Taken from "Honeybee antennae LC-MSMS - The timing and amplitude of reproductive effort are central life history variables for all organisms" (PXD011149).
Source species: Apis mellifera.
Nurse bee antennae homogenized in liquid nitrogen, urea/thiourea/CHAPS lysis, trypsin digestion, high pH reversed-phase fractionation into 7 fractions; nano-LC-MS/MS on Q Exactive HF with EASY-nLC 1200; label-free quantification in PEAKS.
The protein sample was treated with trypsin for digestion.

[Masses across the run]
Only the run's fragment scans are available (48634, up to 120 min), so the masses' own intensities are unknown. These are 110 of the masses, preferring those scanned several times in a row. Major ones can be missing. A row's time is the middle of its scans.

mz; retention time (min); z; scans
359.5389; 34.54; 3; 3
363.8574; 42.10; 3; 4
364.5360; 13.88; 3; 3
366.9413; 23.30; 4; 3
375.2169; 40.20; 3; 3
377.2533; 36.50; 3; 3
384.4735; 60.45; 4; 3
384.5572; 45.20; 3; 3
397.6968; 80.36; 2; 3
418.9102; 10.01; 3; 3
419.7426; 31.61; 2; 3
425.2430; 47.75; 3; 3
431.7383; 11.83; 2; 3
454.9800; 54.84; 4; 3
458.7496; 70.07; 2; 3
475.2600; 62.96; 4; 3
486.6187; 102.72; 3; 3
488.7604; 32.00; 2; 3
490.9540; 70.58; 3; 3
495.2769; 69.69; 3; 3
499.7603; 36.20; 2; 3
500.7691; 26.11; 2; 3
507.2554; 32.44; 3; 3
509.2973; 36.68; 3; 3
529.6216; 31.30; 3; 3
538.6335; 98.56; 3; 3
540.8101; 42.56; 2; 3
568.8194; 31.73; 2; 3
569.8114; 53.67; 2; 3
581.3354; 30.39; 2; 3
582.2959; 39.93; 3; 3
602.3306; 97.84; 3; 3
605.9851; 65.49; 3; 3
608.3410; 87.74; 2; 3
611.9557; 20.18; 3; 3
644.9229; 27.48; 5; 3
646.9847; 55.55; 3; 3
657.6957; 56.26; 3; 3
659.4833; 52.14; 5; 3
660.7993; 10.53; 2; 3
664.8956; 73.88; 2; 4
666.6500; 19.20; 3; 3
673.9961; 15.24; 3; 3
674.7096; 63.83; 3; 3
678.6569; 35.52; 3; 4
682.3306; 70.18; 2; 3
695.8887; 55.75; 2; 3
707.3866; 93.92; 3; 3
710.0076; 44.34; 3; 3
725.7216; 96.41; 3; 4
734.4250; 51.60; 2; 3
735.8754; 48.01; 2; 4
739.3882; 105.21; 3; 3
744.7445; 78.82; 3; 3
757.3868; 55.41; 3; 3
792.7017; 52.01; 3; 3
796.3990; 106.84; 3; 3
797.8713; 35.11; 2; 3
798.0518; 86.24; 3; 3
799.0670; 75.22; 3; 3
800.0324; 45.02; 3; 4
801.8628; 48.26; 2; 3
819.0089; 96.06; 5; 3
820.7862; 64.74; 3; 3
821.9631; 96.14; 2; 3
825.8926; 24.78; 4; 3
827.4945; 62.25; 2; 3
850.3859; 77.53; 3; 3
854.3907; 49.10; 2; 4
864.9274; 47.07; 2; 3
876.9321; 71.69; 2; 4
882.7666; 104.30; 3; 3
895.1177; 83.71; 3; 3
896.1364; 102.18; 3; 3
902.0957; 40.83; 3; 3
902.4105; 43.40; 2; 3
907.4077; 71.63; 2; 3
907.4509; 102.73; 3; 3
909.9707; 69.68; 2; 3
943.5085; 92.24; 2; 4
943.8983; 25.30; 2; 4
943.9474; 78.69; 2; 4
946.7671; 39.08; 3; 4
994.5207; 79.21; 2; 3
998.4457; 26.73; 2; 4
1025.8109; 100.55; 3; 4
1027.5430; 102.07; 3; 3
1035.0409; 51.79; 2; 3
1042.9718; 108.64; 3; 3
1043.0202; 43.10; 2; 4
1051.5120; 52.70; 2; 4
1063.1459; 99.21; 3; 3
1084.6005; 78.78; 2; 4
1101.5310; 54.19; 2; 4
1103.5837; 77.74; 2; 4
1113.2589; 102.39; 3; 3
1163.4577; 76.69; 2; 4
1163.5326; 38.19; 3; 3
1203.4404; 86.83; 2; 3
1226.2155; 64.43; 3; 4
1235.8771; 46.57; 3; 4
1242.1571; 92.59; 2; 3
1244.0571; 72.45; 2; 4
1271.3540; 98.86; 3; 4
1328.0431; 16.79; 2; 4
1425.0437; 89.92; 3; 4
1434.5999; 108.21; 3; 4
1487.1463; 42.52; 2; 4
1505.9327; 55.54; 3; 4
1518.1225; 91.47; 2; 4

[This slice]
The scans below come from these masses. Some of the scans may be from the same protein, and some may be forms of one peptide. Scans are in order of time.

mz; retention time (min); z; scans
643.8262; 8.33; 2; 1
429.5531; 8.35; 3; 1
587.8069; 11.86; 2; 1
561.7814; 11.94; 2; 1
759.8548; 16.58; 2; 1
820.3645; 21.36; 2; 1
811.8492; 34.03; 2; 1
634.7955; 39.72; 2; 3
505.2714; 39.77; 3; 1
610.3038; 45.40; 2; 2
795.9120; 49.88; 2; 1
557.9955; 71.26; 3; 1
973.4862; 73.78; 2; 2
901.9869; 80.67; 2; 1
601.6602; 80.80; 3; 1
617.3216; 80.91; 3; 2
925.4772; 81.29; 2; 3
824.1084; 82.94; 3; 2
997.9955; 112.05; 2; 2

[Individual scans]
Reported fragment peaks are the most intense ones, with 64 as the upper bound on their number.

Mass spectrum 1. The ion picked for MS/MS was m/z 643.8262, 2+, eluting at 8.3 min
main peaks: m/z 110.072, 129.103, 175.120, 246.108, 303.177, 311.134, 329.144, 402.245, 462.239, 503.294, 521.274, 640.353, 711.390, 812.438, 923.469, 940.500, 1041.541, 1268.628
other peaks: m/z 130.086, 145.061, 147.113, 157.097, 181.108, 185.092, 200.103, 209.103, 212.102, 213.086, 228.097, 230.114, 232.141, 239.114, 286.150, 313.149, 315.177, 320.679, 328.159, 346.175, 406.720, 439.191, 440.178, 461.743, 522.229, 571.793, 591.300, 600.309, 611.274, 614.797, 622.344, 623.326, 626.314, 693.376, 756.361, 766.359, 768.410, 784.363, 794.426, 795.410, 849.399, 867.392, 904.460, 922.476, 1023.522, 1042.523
Top candidate: SGTTQTAHTVAGR (prob. 99%)
Interpreted peaks: 812.438 (y8); 640.353 (y6); 711.390 (y7); 940.500 (y9); 503.294 (y5); 923.469 (y9-NH3); 1041.541 (y10); 303.177 (y3); 329.144 (b4-H2O); 110.072 (imm. H); 402.245 (y4); 462.239 (y9-NH3²⁺); 175.120 (y1); 521.274 (y10²⁺); 246.108 (b3); 228.097 (b3-H2O); 232.141 (y2); 230.114 (int(TQ)); 922.476 (y9-H2O); 320.679 (y6²⁺); 623.326 (y6-NH3); 145.061 (b2); 622.344 (y6-H2O); 209.103 (int(AH)); 1023.522 (y10-H2O); 794.426 (y8-H2O); 784.363 (b8); 795.410 (y8-NH3); 461.743 (y9-H2O²⁺); 406.720 (y8²⁺); 600.309 (y12²⁺); 591.300 (y12-H2O²⁺); 239.114 (int(HT)); 181.108 (int(AH-CO)); 571.793 (y11²⁺); 286.150 (y3-NH3); 756.361 (a8); 693.376 (y7-H2O); 867.392 (b9-H2O); 212.102 (int(TQ-H2O))

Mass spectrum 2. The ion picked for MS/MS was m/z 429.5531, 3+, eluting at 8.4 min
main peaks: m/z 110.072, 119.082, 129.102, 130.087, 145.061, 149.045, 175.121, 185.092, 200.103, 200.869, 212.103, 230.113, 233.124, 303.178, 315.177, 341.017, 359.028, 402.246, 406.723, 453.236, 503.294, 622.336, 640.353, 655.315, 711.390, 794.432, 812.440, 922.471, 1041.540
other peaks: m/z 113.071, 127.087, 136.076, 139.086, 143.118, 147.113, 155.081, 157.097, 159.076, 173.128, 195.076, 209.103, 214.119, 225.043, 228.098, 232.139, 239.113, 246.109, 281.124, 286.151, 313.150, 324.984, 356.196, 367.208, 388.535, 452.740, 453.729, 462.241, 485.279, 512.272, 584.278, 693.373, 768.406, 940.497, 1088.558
Same neutral mass as scan 1, at another charge and at about the same time. Recurring here: scan 1's y4, y5, y6, y7, y8, y8²⁺, y9 and y10.
Top candidate: SGTTQTAHTVAGR (prob. 99%)
Interpreted peaks: 503.294 (y5); 640.353 (y6); 110.072 (imm. H); 812.440 (y8); 711.390 (y7); 402.246 (y4); 303.178 (y3); 794.432 (y8-H2O); 145.061 (b2); 230.113 (int(TQ)); 1041.540 (y10); 175.121 (y1); 212.103 (int(TQ-H2O)); 406.723 (y8²⁺); 462.241 (y9-NH3²⁺); 940.497 (y9); 232.139 (y2); 512.272 (y10-H2O²⁺); 209.103 (int(AH)); 286.151 (y3-NH3); 485.279 (y5-H2O); 356.196 (y7²⁺); 159.076 (int(GT)); 239.113 (int(HT)); 228.098 (b3-H2O); 246.109 (b3)

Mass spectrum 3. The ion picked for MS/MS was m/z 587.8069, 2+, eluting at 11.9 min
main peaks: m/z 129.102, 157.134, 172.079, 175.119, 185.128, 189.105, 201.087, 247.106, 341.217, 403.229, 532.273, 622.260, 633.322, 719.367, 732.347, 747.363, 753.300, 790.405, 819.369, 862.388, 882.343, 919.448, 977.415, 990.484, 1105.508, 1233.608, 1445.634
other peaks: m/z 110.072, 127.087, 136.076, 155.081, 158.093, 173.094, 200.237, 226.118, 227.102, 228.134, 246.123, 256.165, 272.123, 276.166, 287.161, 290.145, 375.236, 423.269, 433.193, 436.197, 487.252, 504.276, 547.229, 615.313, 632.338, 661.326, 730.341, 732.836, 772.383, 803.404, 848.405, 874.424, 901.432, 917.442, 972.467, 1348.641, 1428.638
Top candidate: AIAEASQEVTR (prob. 99%)
Interpreted peaks: 990.484 (y9); 790.405 (y7); 157.134 (a2); 175.119 (y1); 719.367 (y6); 919.448 (y8); 185.128 (b2); 201.087 (int(AE)); 504.276 (y4); 173.094 (int(AE-CO)); 256.165 (b3); 632.338 (y5); 272.123 (int(AEA)); 375.236 (y3); 487.252 (y4-NH3); 158.093 (y1-NH3); 901.432 (y8-H2O); 972.467 (y9-H2O); 276.166 (y2); 615.313 (y5-NH3)

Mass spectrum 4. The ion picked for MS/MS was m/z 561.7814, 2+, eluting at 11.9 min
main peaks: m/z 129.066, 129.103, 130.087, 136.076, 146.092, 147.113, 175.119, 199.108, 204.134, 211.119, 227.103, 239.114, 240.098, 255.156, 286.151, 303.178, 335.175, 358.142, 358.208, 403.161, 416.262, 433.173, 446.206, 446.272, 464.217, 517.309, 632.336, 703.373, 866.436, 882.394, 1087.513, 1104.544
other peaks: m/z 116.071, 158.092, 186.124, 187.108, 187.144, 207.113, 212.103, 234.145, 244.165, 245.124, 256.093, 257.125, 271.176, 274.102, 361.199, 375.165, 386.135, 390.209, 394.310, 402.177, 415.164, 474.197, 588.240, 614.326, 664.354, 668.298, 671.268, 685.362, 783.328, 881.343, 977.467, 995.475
Top candidate: QQYADTIQR (prob. 99%)
Interpreted peaks: 866.436 (y7); 517.309 (y4); 703.373 (y6); 136.076 (imm. Y); 632.336 (y5); 175.119 (y1); 239.114 (b2-H2O); 240.098 (b2-NH3); 286.151 (y2-NH3); 403.161 (b3-NH3); 416.262 (y3); 303.178 (y2); 158.092 (y1-NH3); 977.467 (y8-NH3); 588.240 (b5-H2O); 685.362 (y6-H2O); 402.177 (b3-H2O); 257.125 (b2); 474.197 (b4-NH3); 614.326 (y5-H2O)

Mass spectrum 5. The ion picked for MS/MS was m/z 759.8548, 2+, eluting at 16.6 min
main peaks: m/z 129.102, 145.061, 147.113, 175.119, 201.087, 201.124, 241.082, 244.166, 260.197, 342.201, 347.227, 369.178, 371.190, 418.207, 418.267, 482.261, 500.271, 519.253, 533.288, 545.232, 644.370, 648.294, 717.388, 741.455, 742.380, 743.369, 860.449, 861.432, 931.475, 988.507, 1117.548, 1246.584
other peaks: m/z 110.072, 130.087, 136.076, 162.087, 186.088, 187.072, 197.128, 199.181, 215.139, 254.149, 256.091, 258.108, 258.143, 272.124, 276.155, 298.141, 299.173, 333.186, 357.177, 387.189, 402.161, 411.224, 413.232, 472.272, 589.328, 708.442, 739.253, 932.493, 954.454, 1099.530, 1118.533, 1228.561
Top candidate: SGQEEGAVLETGGER (prob. 99%)
Interpreted peaks: 988.507 (y10); 743.369 (y7-H2O); 1117.548 (y11); 175.119 (y1); 860.449 (y8); 1246.584 (y12); 519.253 (y5); 931.475 (y9); 648.294 (y6); 342.201 (int(VLE)); 145.061 (b2); 418.207 (y4); 258.108 (int(QE)); 1099.530 (y11-H2O); 357.177 (int(EGAV)); 187.072 (int(EG)); 402.161 (b4); 256.091 (b3-NH3); 186.088 (int(GQ))

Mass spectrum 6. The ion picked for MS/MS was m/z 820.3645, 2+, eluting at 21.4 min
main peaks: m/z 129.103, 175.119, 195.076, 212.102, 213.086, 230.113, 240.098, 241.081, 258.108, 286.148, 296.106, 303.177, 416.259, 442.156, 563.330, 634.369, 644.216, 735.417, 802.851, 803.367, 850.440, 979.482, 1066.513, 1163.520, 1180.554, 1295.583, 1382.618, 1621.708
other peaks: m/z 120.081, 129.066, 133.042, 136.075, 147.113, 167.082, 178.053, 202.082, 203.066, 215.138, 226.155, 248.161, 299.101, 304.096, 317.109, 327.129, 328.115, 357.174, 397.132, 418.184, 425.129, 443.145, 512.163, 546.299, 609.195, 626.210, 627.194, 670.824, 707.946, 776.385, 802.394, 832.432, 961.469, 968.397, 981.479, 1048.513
Top candidate: QESDNSEDTAFIQR (prob. 99%)
Interpreted peaks: 1382.618 (y12); 850.440 (y7); 735.417 (y6); 1066.513 (y9); 1180.554 (y10); 979.482 (y8); 175.119 (y1); 563.330 (y4); 416.259 (y3); 303.177 (y2); 634.369 (y5); 1295.583 (y11); 241.081 (b2-NH3); 230.113 (a2); 240.098 (b2-H2O); 258.108 (b2); 1163.520 (y10-NH3); 286.148 (y2-NH3); 644.216 (b6-NH3); 442.156 (b4-H2O); 1048.513 (y9-H2O); 328.115 (b3-NH3); 203.066 (int(SD)); 202.082 (int(NS)); 961.469 (y8-H2O); 443.145 (b4-NH3); 327.129 (b3-H2O); 317.109 (int(SDN)); 120.081 (imm. F); 546.299 (y4-NH3); 299.101 (int(SDN-H2O)); 832.432 (y7-H2O)

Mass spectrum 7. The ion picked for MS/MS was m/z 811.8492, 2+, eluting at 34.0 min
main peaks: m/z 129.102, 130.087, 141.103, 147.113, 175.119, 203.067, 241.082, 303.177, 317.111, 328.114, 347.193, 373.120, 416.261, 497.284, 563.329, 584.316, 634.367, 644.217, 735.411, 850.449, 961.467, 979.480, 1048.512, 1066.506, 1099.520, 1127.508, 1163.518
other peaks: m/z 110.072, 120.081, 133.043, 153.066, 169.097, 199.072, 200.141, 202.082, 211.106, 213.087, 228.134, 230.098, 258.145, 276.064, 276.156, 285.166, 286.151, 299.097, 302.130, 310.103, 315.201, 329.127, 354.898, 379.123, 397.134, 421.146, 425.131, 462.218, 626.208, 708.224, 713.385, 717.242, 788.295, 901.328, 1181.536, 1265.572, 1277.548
Relative to scan 6, this peptide measures about 17.03 Da lighter. Recurring here: that scan's y2, y3, y4, y5, y6, y7, y8 and y9. Shifted by that mass: scan 6's b2 to 241.082.
Top candidate: [Gln->pyro-Glu]-QESDNSEDTAFIQR (prob. 99%)
Interpreted peaks: 850.449 (y7); 563.329 (y4); 735.411 (y6); 979.480 (y8); 175.119 (y1); 303.177 (y2); 1066.506 (y9); 416.261 (y3); 634.367 (y5); 644.217 (b6); 241.082 (b2); 328.114 (b3); 203.067 (int(SD)); 1048.512 (y9-H2O); 961.467 (y8-H2O); 317.111 (int(SDN)); 299.097 (int(SDN-H2O)); 286.151 (y2-NH3); 310.103 (b3-H2O); 120.081 (imm. F); 213.087 (a2); 626.208 (b6-H2O); 425.131 (b4-H2O); 202.082 (int(NS)); 285.166 (y2-H2O)

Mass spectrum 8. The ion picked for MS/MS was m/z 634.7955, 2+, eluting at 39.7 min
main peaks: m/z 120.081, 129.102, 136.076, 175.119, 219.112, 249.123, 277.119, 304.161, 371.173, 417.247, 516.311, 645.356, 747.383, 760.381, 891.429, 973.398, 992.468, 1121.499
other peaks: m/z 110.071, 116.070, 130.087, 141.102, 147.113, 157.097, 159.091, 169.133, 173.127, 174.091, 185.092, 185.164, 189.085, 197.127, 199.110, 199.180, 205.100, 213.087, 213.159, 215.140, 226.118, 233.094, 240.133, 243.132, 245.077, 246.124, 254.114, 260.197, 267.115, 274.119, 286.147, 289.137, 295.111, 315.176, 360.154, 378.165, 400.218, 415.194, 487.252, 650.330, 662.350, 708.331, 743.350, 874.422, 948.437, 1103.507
Top candidate: FETMDEVIER (prob. 99%)
Interpreted peaks: 992.468 (y8); 120.081 (imm. F); 760.381 (y6); 249.123 (a2); 645.356 (y5); 175.119 (y1); 891.429 (y7); 277.119 (b2); 516.311 (y4); 417.247 (y3); 1121.499 (y9); 304.161 (y2); 1103.507 (y9-H2O); 205.100 (int(TM-CO)); 378.165 (b3); 360.154 (b3-H2O); 400.218 (y3-NH3); 245.077 (int(DE)); 743.350 (y6-NH3); 233.094 (int(TM)); 286.147 (y2-H2O); 185.164 (int(VI-CO)); 213.159 (int(VI)); 243.132 (int(IE)); 215.140 (int(IE-CO))

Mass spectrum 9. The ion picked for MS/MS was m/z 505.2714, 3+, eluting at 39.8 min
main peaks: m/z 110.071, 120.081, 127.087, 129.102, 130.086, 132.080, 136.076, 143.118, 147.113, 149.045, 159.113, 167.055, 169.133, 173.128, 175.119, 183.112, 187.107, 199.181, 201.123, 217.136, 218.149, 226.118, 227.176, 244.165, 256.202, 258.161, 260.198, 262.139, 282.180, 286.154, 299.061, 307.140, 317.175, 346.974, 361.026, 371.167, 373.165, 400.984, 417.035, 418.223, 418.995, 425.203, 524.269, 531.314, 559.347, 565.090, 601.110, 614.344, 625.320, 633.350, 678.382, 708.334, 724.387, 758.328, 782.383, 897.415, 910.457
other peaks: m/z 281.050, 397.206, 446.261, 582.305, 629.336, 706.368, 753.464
Top candidate: unknown

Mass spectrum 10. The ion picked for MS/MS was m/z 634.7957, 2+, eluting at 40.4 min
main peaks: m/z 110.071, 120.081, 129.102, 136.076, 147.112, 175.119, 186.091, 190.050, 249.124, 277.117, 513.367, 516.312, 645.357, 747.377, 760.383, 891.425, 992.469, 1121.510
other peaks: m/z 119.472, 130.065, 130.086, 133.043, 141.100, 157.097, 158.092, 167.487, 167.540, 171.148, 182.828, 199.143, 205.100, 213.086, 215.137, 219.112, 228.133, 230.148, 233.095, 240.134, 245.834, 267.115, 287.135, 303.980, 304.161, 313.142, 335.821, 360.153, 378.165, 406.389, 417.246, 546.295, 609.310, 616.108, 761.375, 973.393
Same precursor as scan 8. The peaks in common include that scan's y2, y3, y4, y5, y6, y7, y8 and y9.
Top candidate: FETMDEVIER (prob. 99%)
Interpreted peaks: 992.469 (y8); 120.081 (imm. F); 249.124 (a2); 760.383 (y6); 891.425 (y7); 645.357 (y5); 175.119 (y1); 277.117 (b2); 516.312 (y4); 1121.510 (y9); 417.246 (y3); 205.100 (int(TM-CO)); 378.165 (b3); 304.161 (y2); 360.153 (b3-H2O); 287.135 (y2-NH3); 233.095 (int(TM)); 158.092 (y1-NH3)

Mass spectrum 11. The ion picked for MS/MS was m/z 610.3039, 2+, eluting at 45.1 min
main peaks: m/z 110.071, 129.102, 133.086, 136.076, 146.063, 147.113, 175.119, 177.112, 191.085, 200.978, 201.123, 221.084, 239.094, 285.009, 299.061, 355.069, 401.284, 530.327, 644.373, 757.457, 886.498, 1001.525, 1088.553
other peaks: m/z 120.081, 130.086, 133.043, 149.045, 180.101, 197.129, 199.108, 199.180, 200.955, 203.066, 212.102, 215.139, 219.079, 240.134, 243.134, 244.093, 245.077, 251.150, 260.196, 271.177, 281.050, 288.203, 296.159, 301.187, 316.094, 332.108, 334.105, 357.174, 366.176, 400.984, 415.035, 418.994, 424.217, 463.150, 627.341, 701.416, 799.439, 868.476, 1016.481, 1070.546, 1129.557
Top candidate: MSDELNEIIR (prob. 99%)
Interpreted peaks: 1088.553 (y9); 644.373 (y5); 757.457 (y6); 1001.525 (y8); 886.498 (y7); 175.119 (y1); 191.085 (a2); 401.284 (y3); 530.327 (y4); 288.203 (y2); 203.066 (int(SD)); 219.079 (b2); 245.077 (int(DE)); 357.174 (int(ELN)); 332.108 (int(SDE)); 243.134 (int(EL)); 627.341 (y5-NH3); 244.093 (int(NE)); 215.139 (int(EL-CO)); 316.094 (b3-H2O); 271.177 (y2-NH3); 334.105 (b3); 463.150 (b4); 1070.546 (y9-H2O)

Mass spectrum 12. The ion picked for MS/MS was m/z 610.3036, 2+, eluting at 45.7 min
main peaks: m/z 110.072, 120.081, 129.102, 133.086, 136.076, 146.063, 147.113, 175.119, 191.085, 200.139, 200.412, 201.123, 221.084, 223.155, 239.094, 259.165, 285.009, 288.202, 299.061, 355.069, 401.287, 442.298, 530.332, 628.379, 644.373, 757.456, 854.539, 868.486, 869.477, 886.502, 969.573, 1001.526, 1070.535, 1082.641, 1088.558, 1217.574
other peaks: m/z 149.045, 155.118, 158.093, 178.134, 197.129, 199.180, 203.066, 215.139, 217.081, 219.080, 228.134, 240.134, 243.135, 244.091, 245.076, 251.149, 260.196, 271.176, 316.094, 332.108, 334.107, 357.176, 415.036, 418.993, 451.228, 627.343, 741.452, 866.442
Same precursor as scan 11. The peaks in common include scan 11's y2, y3, y4, y5, y6, y7, y8 and y9.
Top candidate: MSDELNEIIR (prob. 99%)
Interpreted peaks: 1088.558 (y9); 757.456 (y6); 1001.526 (y8); 644.373 (y5); 886.502 (y7); 175.119 (y1); 191.085 (a2); 200.139 (int(LN-CO)); 401.287 (y3); 530.332 (y4); 288.202 (y2); 868.486 (y7-H2O); 869.477 (y7-NH3); 245.076 (int(DE)); 357.176 (int(ELN)); 334.107 (b3); 316.094 (b3-H2O); 627.343 (y5-NH3); 332.108 (int(SDE)); 203.066 (int(SD)); 219.080 (b2); 228.134 (int(LN)); 271.176 (y2-NH3); 243.135 (int(EL)); 244.091 (int(NE)); 158.093 (y1-NH3); 215.139 (int(EL-CO)); 217.081 (int(DE-CO))

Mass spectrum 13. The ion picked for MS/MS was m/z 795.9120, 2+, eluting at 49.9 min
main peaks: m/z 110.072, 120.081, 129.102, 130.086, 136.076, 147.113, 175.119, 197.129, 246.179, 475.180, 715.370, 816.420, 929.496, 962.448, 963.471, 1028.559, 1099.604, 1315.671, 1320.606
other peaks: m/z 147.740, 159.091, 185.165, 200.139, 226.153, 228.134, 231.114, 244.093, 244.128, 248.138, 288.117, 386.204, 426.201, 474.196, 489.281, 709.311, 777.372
Top candidate: QFTDAVLTPEGSLGR (prob. 99%)
Interpreted peaks: 929.496 (y9); 715.370 (y7); 120.081 (imm. F); 475.180 (b4-NH3); 175.119 (y1); 1099.604 (y11); 816.420 (y8); 1315.671 (y13); 1028.559 (y10); 489.281 (y5); 288.117 (int(TDA)); 474.196 (b4-H2O); 248.138 (a2)

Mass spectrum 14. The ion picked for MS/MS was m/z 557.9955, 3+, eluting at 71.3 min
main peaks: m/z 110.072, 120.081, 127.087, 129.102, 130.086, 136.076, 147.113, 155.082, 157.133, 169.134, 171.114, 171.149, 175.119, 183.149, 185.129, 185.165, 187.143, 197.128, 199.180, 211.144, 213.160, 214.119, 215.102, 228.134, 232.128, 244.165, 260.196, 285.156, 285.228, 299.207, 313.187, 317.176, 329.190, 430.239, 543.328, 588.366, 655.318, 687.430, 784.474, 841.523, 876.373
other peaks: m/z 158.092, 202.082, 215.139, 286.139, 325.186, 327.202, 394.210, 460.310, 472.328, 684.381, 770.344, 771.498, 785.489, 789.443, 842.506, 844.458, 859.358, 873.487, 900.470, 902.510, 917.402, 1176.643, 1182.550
Top candidate: IAKEEIFGPVQSILK (prob. 99%)
Interpreted peaks: 120.081 (imm. F); 129.102 (y1-H2O); 841.523 (y8); 687.430 (y6); 187.143 (y3²⁺); 157.133 (a2); 285.228 (a3); 130.086 (y1-NH3); 588.366 (y5); 185.129 (b2); 147.113 (y1); 260.196 (y2); 325.186 (int(PVQ)); 460.310 (y4); 684.381 (b6)

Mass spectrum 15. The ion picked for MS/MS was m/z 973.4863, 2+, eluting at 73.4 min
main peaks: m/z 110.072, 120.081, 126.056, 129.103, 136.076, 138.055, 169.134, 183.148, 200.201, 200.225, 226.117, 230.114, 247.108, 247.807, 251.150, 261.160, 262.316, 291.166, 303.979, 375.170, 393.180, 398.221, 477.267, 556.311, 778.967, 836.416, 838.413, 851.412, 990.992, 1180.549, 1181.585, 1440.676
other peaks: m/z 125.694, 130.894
Top candidate: YTQLFINNNFVDSVSGK (prob. 90%)
Interpreted peaks: 375.170 (b3-H2O); 136.076 (imm. Y); 1180.549 (y11); 477.267 (y5); 291.166 (y3); 120.081 (imm. F); 129.103 (y1-H2O); 393.180 (b3); 247.108 (b2-H2O)

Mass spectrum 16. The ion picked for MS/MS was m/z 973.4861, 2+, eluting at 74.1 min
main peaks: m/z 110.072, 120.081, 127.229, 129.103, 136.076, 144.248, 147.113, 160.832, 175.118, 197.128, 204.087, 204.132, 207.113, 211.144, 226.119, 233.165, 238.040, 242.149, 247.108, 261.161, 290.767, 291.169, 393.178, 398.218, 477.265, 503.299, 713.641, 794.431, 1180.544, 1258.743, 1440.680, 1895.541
The same precursor as scan 15. Shared peaks include scan 15's b3, y3, y5 and y11.
Top candidate: YTQLFINNNFVDSVSGK (prob. 90%)
Interpreted peaks: 1180.544 (y11); 120.081 (imm. F); 136.076 (imm. Y); 477.265 (y5); 147.113 (y1); 129.103 (y1-H2O); 393.178 (b3); 291.169 (y3); 247.108 (b2-H2O); 204.132 (y2)

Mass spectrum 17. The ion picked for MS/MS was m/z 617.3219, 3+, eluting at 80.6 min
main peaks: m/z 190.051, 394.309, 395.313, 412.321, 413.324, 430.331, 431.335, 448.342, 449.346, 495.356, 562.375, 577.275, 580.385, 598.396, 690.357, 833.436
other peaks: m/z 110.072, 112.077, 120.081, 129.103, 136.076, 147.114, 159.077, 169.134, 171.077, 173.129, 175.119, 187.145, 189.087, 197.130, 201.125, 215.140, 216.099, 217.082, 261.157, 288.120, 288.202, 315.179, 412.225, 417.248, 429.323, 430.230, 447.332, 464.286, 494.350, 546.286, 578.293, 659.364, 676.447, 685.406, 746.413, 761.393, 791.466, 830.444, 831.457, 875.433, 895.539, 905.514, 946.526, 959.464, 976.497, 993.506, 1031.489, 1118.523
Top candidate: LTSQIVTMTNALC[Carbamidomethyl]ELR (prob. 90%)
Interpreted peaks: 577.275 (y4); 690.357 (y5); 875.433 (y7); 761.393 (y6); 175.119 (y1); 288.202 (y2); 976.497 (y8); 215.140 (b2); 430.230 (b4); 187.145 (a2); 197.130 (b2-H2O); 417.248 (y3); 959.464 (y8-NH3); 412.225 (b4-H2O)

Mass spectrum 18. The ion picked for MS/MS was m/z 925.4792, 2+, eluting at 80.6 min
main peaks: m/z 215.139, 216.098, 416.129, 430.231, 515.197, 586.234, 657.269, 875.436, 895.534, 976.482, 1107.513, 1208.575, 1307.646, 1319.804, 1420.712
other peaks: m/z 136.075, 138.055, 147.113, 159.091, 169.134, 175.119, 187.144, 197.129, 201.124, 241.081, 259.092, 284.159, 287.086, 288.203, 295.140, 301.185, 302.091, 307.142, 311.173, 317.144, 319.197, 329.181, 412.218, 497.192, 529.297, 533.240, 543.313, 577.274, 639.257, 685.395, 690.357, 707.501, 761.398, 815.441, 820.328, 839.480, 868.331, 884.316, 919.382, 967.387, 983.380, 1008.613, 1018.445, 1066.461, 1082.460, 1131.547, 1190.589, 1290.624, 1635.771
Same neutral mass as scan 17, in a different charge state and at about the same time. The peaks in common include scan 17's b4, y1, y2, y4, y5, y6, y7 and y8.
Top candidate: LTSQIVTMTNALC[Carbamidomethyl]ELR (prob. 99%)
Interpreted peaks: 1208.575 (y10); 1307.646 (y11); 1107.513 (y9); 976.482 (y8); 1420.712 (y12); 430.231 (b4); 216.098 (int(SQ)); 875.436 (y7); 215.139 (b2); 329.181 (int(SQI)); 412.218 (b4-H2O); 317.144 (int(TSQ)); 690.357 (y5); 175.119 (y1); 187.144 (a2); 577.274 (y4); 761.398 (y6); 543.313 (b5); 288.203 (y2); 284.159 (b3-H2O); 197.129 (b2-H2O); 311.173 (int(SQI-H2O)); 1290.624 (y11-NH3); 201.124 (int(VT))

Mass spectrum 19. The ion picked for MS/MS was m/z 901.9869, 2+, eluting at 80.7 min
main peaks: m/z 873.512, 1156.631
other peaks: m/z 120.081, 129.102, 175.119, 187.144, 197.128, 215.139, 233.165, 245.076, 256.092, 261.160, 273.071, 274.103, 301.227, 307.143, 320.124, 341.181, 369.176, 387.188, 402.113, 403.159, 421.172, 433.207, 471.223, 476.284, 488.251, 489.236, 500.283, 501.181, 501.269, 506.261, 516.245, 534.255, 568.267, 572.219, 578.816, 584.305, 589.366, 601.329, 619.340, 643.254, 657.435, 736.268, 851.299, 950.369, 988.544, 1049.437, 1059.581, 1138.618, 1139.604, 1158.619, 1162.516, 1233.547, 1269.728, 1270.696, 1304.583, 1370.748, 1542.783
Top candidate: IFGDTIPADGNLISLTR (prob. 99%)
Interpreted peaks: 1156.631 (y11); 873.512 (y8); 516.245 (b5-H2O); 233.165 (a2); 120.081 (imm. F); 261.160 (b2); 534.255 (b5); 1139.604 (y11-NH3); 320.124 (int(FGD)); 1059.581 (y10); 1269.728 (y12); 988.544 (y9); 476.284 (y4); 506.261 (a5); 433.207 (b4); 274.103 (int(GDT)); 387.188 (int(GDTI)); 421.172 (int(FGDT)); 1138.618 (y11-H2O); 1370.748 (y13); 215.139 (int(TI)); 175.119 (y1); 589.366 (y5); 578.816 (y11²⁺); 187.144 (int(TI-CO)); 256.092 (int(GDT-H2O)); 197.128 (int(TI-H2O))

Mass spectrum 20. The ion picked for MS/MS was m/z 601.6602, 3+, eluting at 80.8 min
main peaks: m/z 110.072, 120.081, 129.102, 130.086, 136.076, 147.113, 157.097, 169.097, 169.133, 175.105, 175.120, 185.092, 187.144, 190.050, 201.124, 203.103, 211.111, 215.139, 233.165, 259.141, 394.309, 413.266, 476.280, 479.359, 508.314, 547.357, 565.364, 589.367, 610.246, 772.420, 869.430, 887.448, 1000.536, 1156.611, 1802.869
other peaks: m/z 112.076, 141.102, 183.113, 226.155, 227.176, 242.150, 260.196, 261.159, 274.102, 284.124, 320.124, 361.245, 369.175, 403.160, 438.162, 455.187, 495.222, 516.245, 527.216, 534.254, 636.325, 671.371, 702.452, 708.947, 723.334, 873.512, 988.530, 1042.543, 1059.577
The same neutral mass as scan 19, in a different charge state and at about the same time. Shared peaks include scan 19's b5, y1, y4, y5, y8, y9, y10 and y11.
Top candidate: IFGDTIPADGNLISLTR (prob. 99%)
Interpreted peaks: 476.280 (y4); 589.367 (y5); 120.081 (imm. F); 233.165 (a2); 175.120 (y1); 1156.611 (y11); 259.141 (y2-NH3); 1059.577 (y10); 988.530 (y9); 534.254 (b5); 455.187 (int(PADGN)); 702.452 (y6); 516.245 (b5-H2O); 261.159 (b2); 873.512 (y8); 320.124 (int(FGD)); 284.124 (int(PAD)); 1042.543 (y10-NH3); 274.102 (int(GDT))
Likely also present: TTIDTYFTIK (2+), giving 147.113 (y1); 203.103 (b2); 260.196 (y2); 361.245 (y3); 508.314 (y4); 671.371 (y5); 772.420 (y6); 887.448 (y7); 1000.536 (y8)

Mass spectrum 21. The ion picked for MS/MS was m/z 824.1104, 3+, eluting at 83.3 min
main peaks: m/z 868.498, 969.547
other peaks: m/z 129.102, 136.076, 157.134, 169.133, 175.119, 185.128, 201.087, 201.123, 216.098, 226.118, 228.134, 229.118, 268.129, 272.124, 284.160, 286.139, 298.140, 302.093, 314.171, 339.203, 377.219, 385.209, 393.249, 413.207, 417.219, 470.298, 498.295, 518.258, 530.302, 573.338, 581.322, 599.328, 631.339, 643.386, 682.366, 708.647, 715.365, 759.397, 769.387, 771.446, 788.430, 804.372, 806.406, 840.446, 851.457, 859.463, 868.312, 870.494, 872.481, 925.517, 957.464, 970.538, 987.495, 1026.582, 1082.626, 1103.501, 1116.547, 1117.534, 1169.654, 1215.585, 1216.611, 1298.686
Top candidate: LAEALTTSASQVESLTPQLINAGR (prob. 99%)
Interpreted peaks: 868.498 (y8); 969.547 (y9); 1298.686 (y12); 530.302 (y5); 1169.654 (y11); 643.386 (y6); 385.209 (b4); 185.128 (b2); 175.119 (y1); 226.118 (int(PQ)); 1082.626 (y10); 314.171 (b3); 272.124 (int(AEA)); 417.219 (y4); 157.134 (a2); 339.203 (int(PQL)); 498.295 (b5); 201.087 (int(AE)); 201.123 (int(SL)); 216.098 (int(SQ)); 771.446 (y7); 470.298 (a5); 682.366 (b7-H2O); 840.446 (b9-H2O); 581.322 (b6-H2O); 229.118 (int(VE)); 228.134 (int(QV))

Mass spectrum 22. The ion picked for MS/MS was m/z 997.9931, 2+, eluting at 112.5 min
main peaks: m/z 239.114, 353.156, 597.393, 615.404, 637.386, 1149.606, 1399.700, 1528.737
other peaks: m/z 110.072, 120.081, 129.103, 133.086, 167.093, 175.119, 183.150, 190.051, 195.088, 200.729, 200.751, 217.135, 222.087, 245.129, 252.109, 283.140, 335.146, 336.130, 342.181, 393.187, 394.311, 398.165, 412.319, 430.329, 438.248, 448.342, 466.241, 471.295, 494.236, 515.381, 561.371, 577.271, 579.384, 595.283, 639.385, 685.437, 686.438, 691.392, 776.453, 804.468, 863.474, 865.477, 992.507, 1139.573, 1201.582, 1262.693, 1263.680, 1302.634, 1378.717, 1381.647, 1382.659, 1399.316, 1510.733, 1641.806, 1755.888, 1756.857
Top candidate: no confident match

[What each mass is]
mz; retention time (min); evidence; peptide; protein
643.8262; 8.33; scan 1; SGTTQTAHTVAGR; Vinculin (A0A7M7MVH9)
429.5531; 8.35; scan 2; SGTTQTAHTVAGR; Vinculin (A0A7M7MVH9)
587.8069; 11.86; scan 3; AIAEASQEVTR; Vinculin (A0A7M7MVH9)
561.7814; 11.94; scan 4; QQYADTIQR; Vinculin (A0A7M7MVH9)
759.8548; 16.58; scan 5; SGQEEGAVLETGGER; Retinal dehydrogenase 1 (A0A7M7TEV4)
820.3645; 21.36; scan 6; QESDNSEDTAFIQR; Vinculin (A0A7M7MVH9)
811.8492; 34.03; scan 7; [Gln->pyro-Glu]-QESDNSEDTAFIQR; Vinculin (A0A7M7MVH9)
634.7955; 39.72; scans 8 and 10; FETMDEVIER; Retinal dehydrogenase 1 (A0A7M7TEV4)
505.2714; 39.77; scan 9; not assigned; -
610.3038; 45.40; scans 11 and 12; MSDELNEIIR; Vinculin (A0A7M7MVH9)
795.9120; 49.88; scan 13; QFTDAVLTPEGSLGR; Vinculin (A0A7M7MVH9)
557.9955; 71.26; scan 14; IAKEEIFGPVQSILK; Retinal dehydrogenase 1 (A0A7M7TEV4)
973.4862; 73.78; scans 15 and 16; YTQLFINNNFVDSVSGK; Retinal dehydrogenase 1 (A0A7M7TEV4)
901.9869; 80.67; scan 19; IFGDTIPADGNLISLTR; Retinal dehydrogenase 1 (A0A7M7TEV4)
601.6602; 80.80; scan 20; IFGDTIPADGNLISLTR; Retinal dehydrogenase 1 (A0A7M7TEV4)
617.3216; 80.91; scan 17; LTSQIVTMTNALC[Carbamidomethyl]ELR; Vinculin (A0A7M7MVH9)
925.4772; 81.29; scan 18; LTSQIVTMTNALC[Carbamidomethyl]ELR; Vinculin (A0A7M7MVH9)
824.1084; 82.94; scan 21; LAEALTTSASQVESLTPQLINAGR; Vinculin (A0A7M7MVH9)
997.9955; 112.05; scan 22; not assigned; -

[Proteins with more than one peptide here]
- Scans 1, 2, 3, 4, 6, 7, 11, 12, 13, 17, 18 and 21: 8 peptides of Vinculin (LOC552082, A0A7M7MVH9). These scans cover residues 236-245, 324-339, 377-389, 501-515, 551-574, 594-602, 663-676 and 932-942 of its 1056 residues.
- Scans 5, 8, 10, 14, 15, 16, 19 and 20: 5 peptides of Retinal dehydrogenase 1 (LOC408559, A0A7M7TEV4). These scans cover residues 11-27, 130-146, 350-364 and 386-410 of its 489 residues.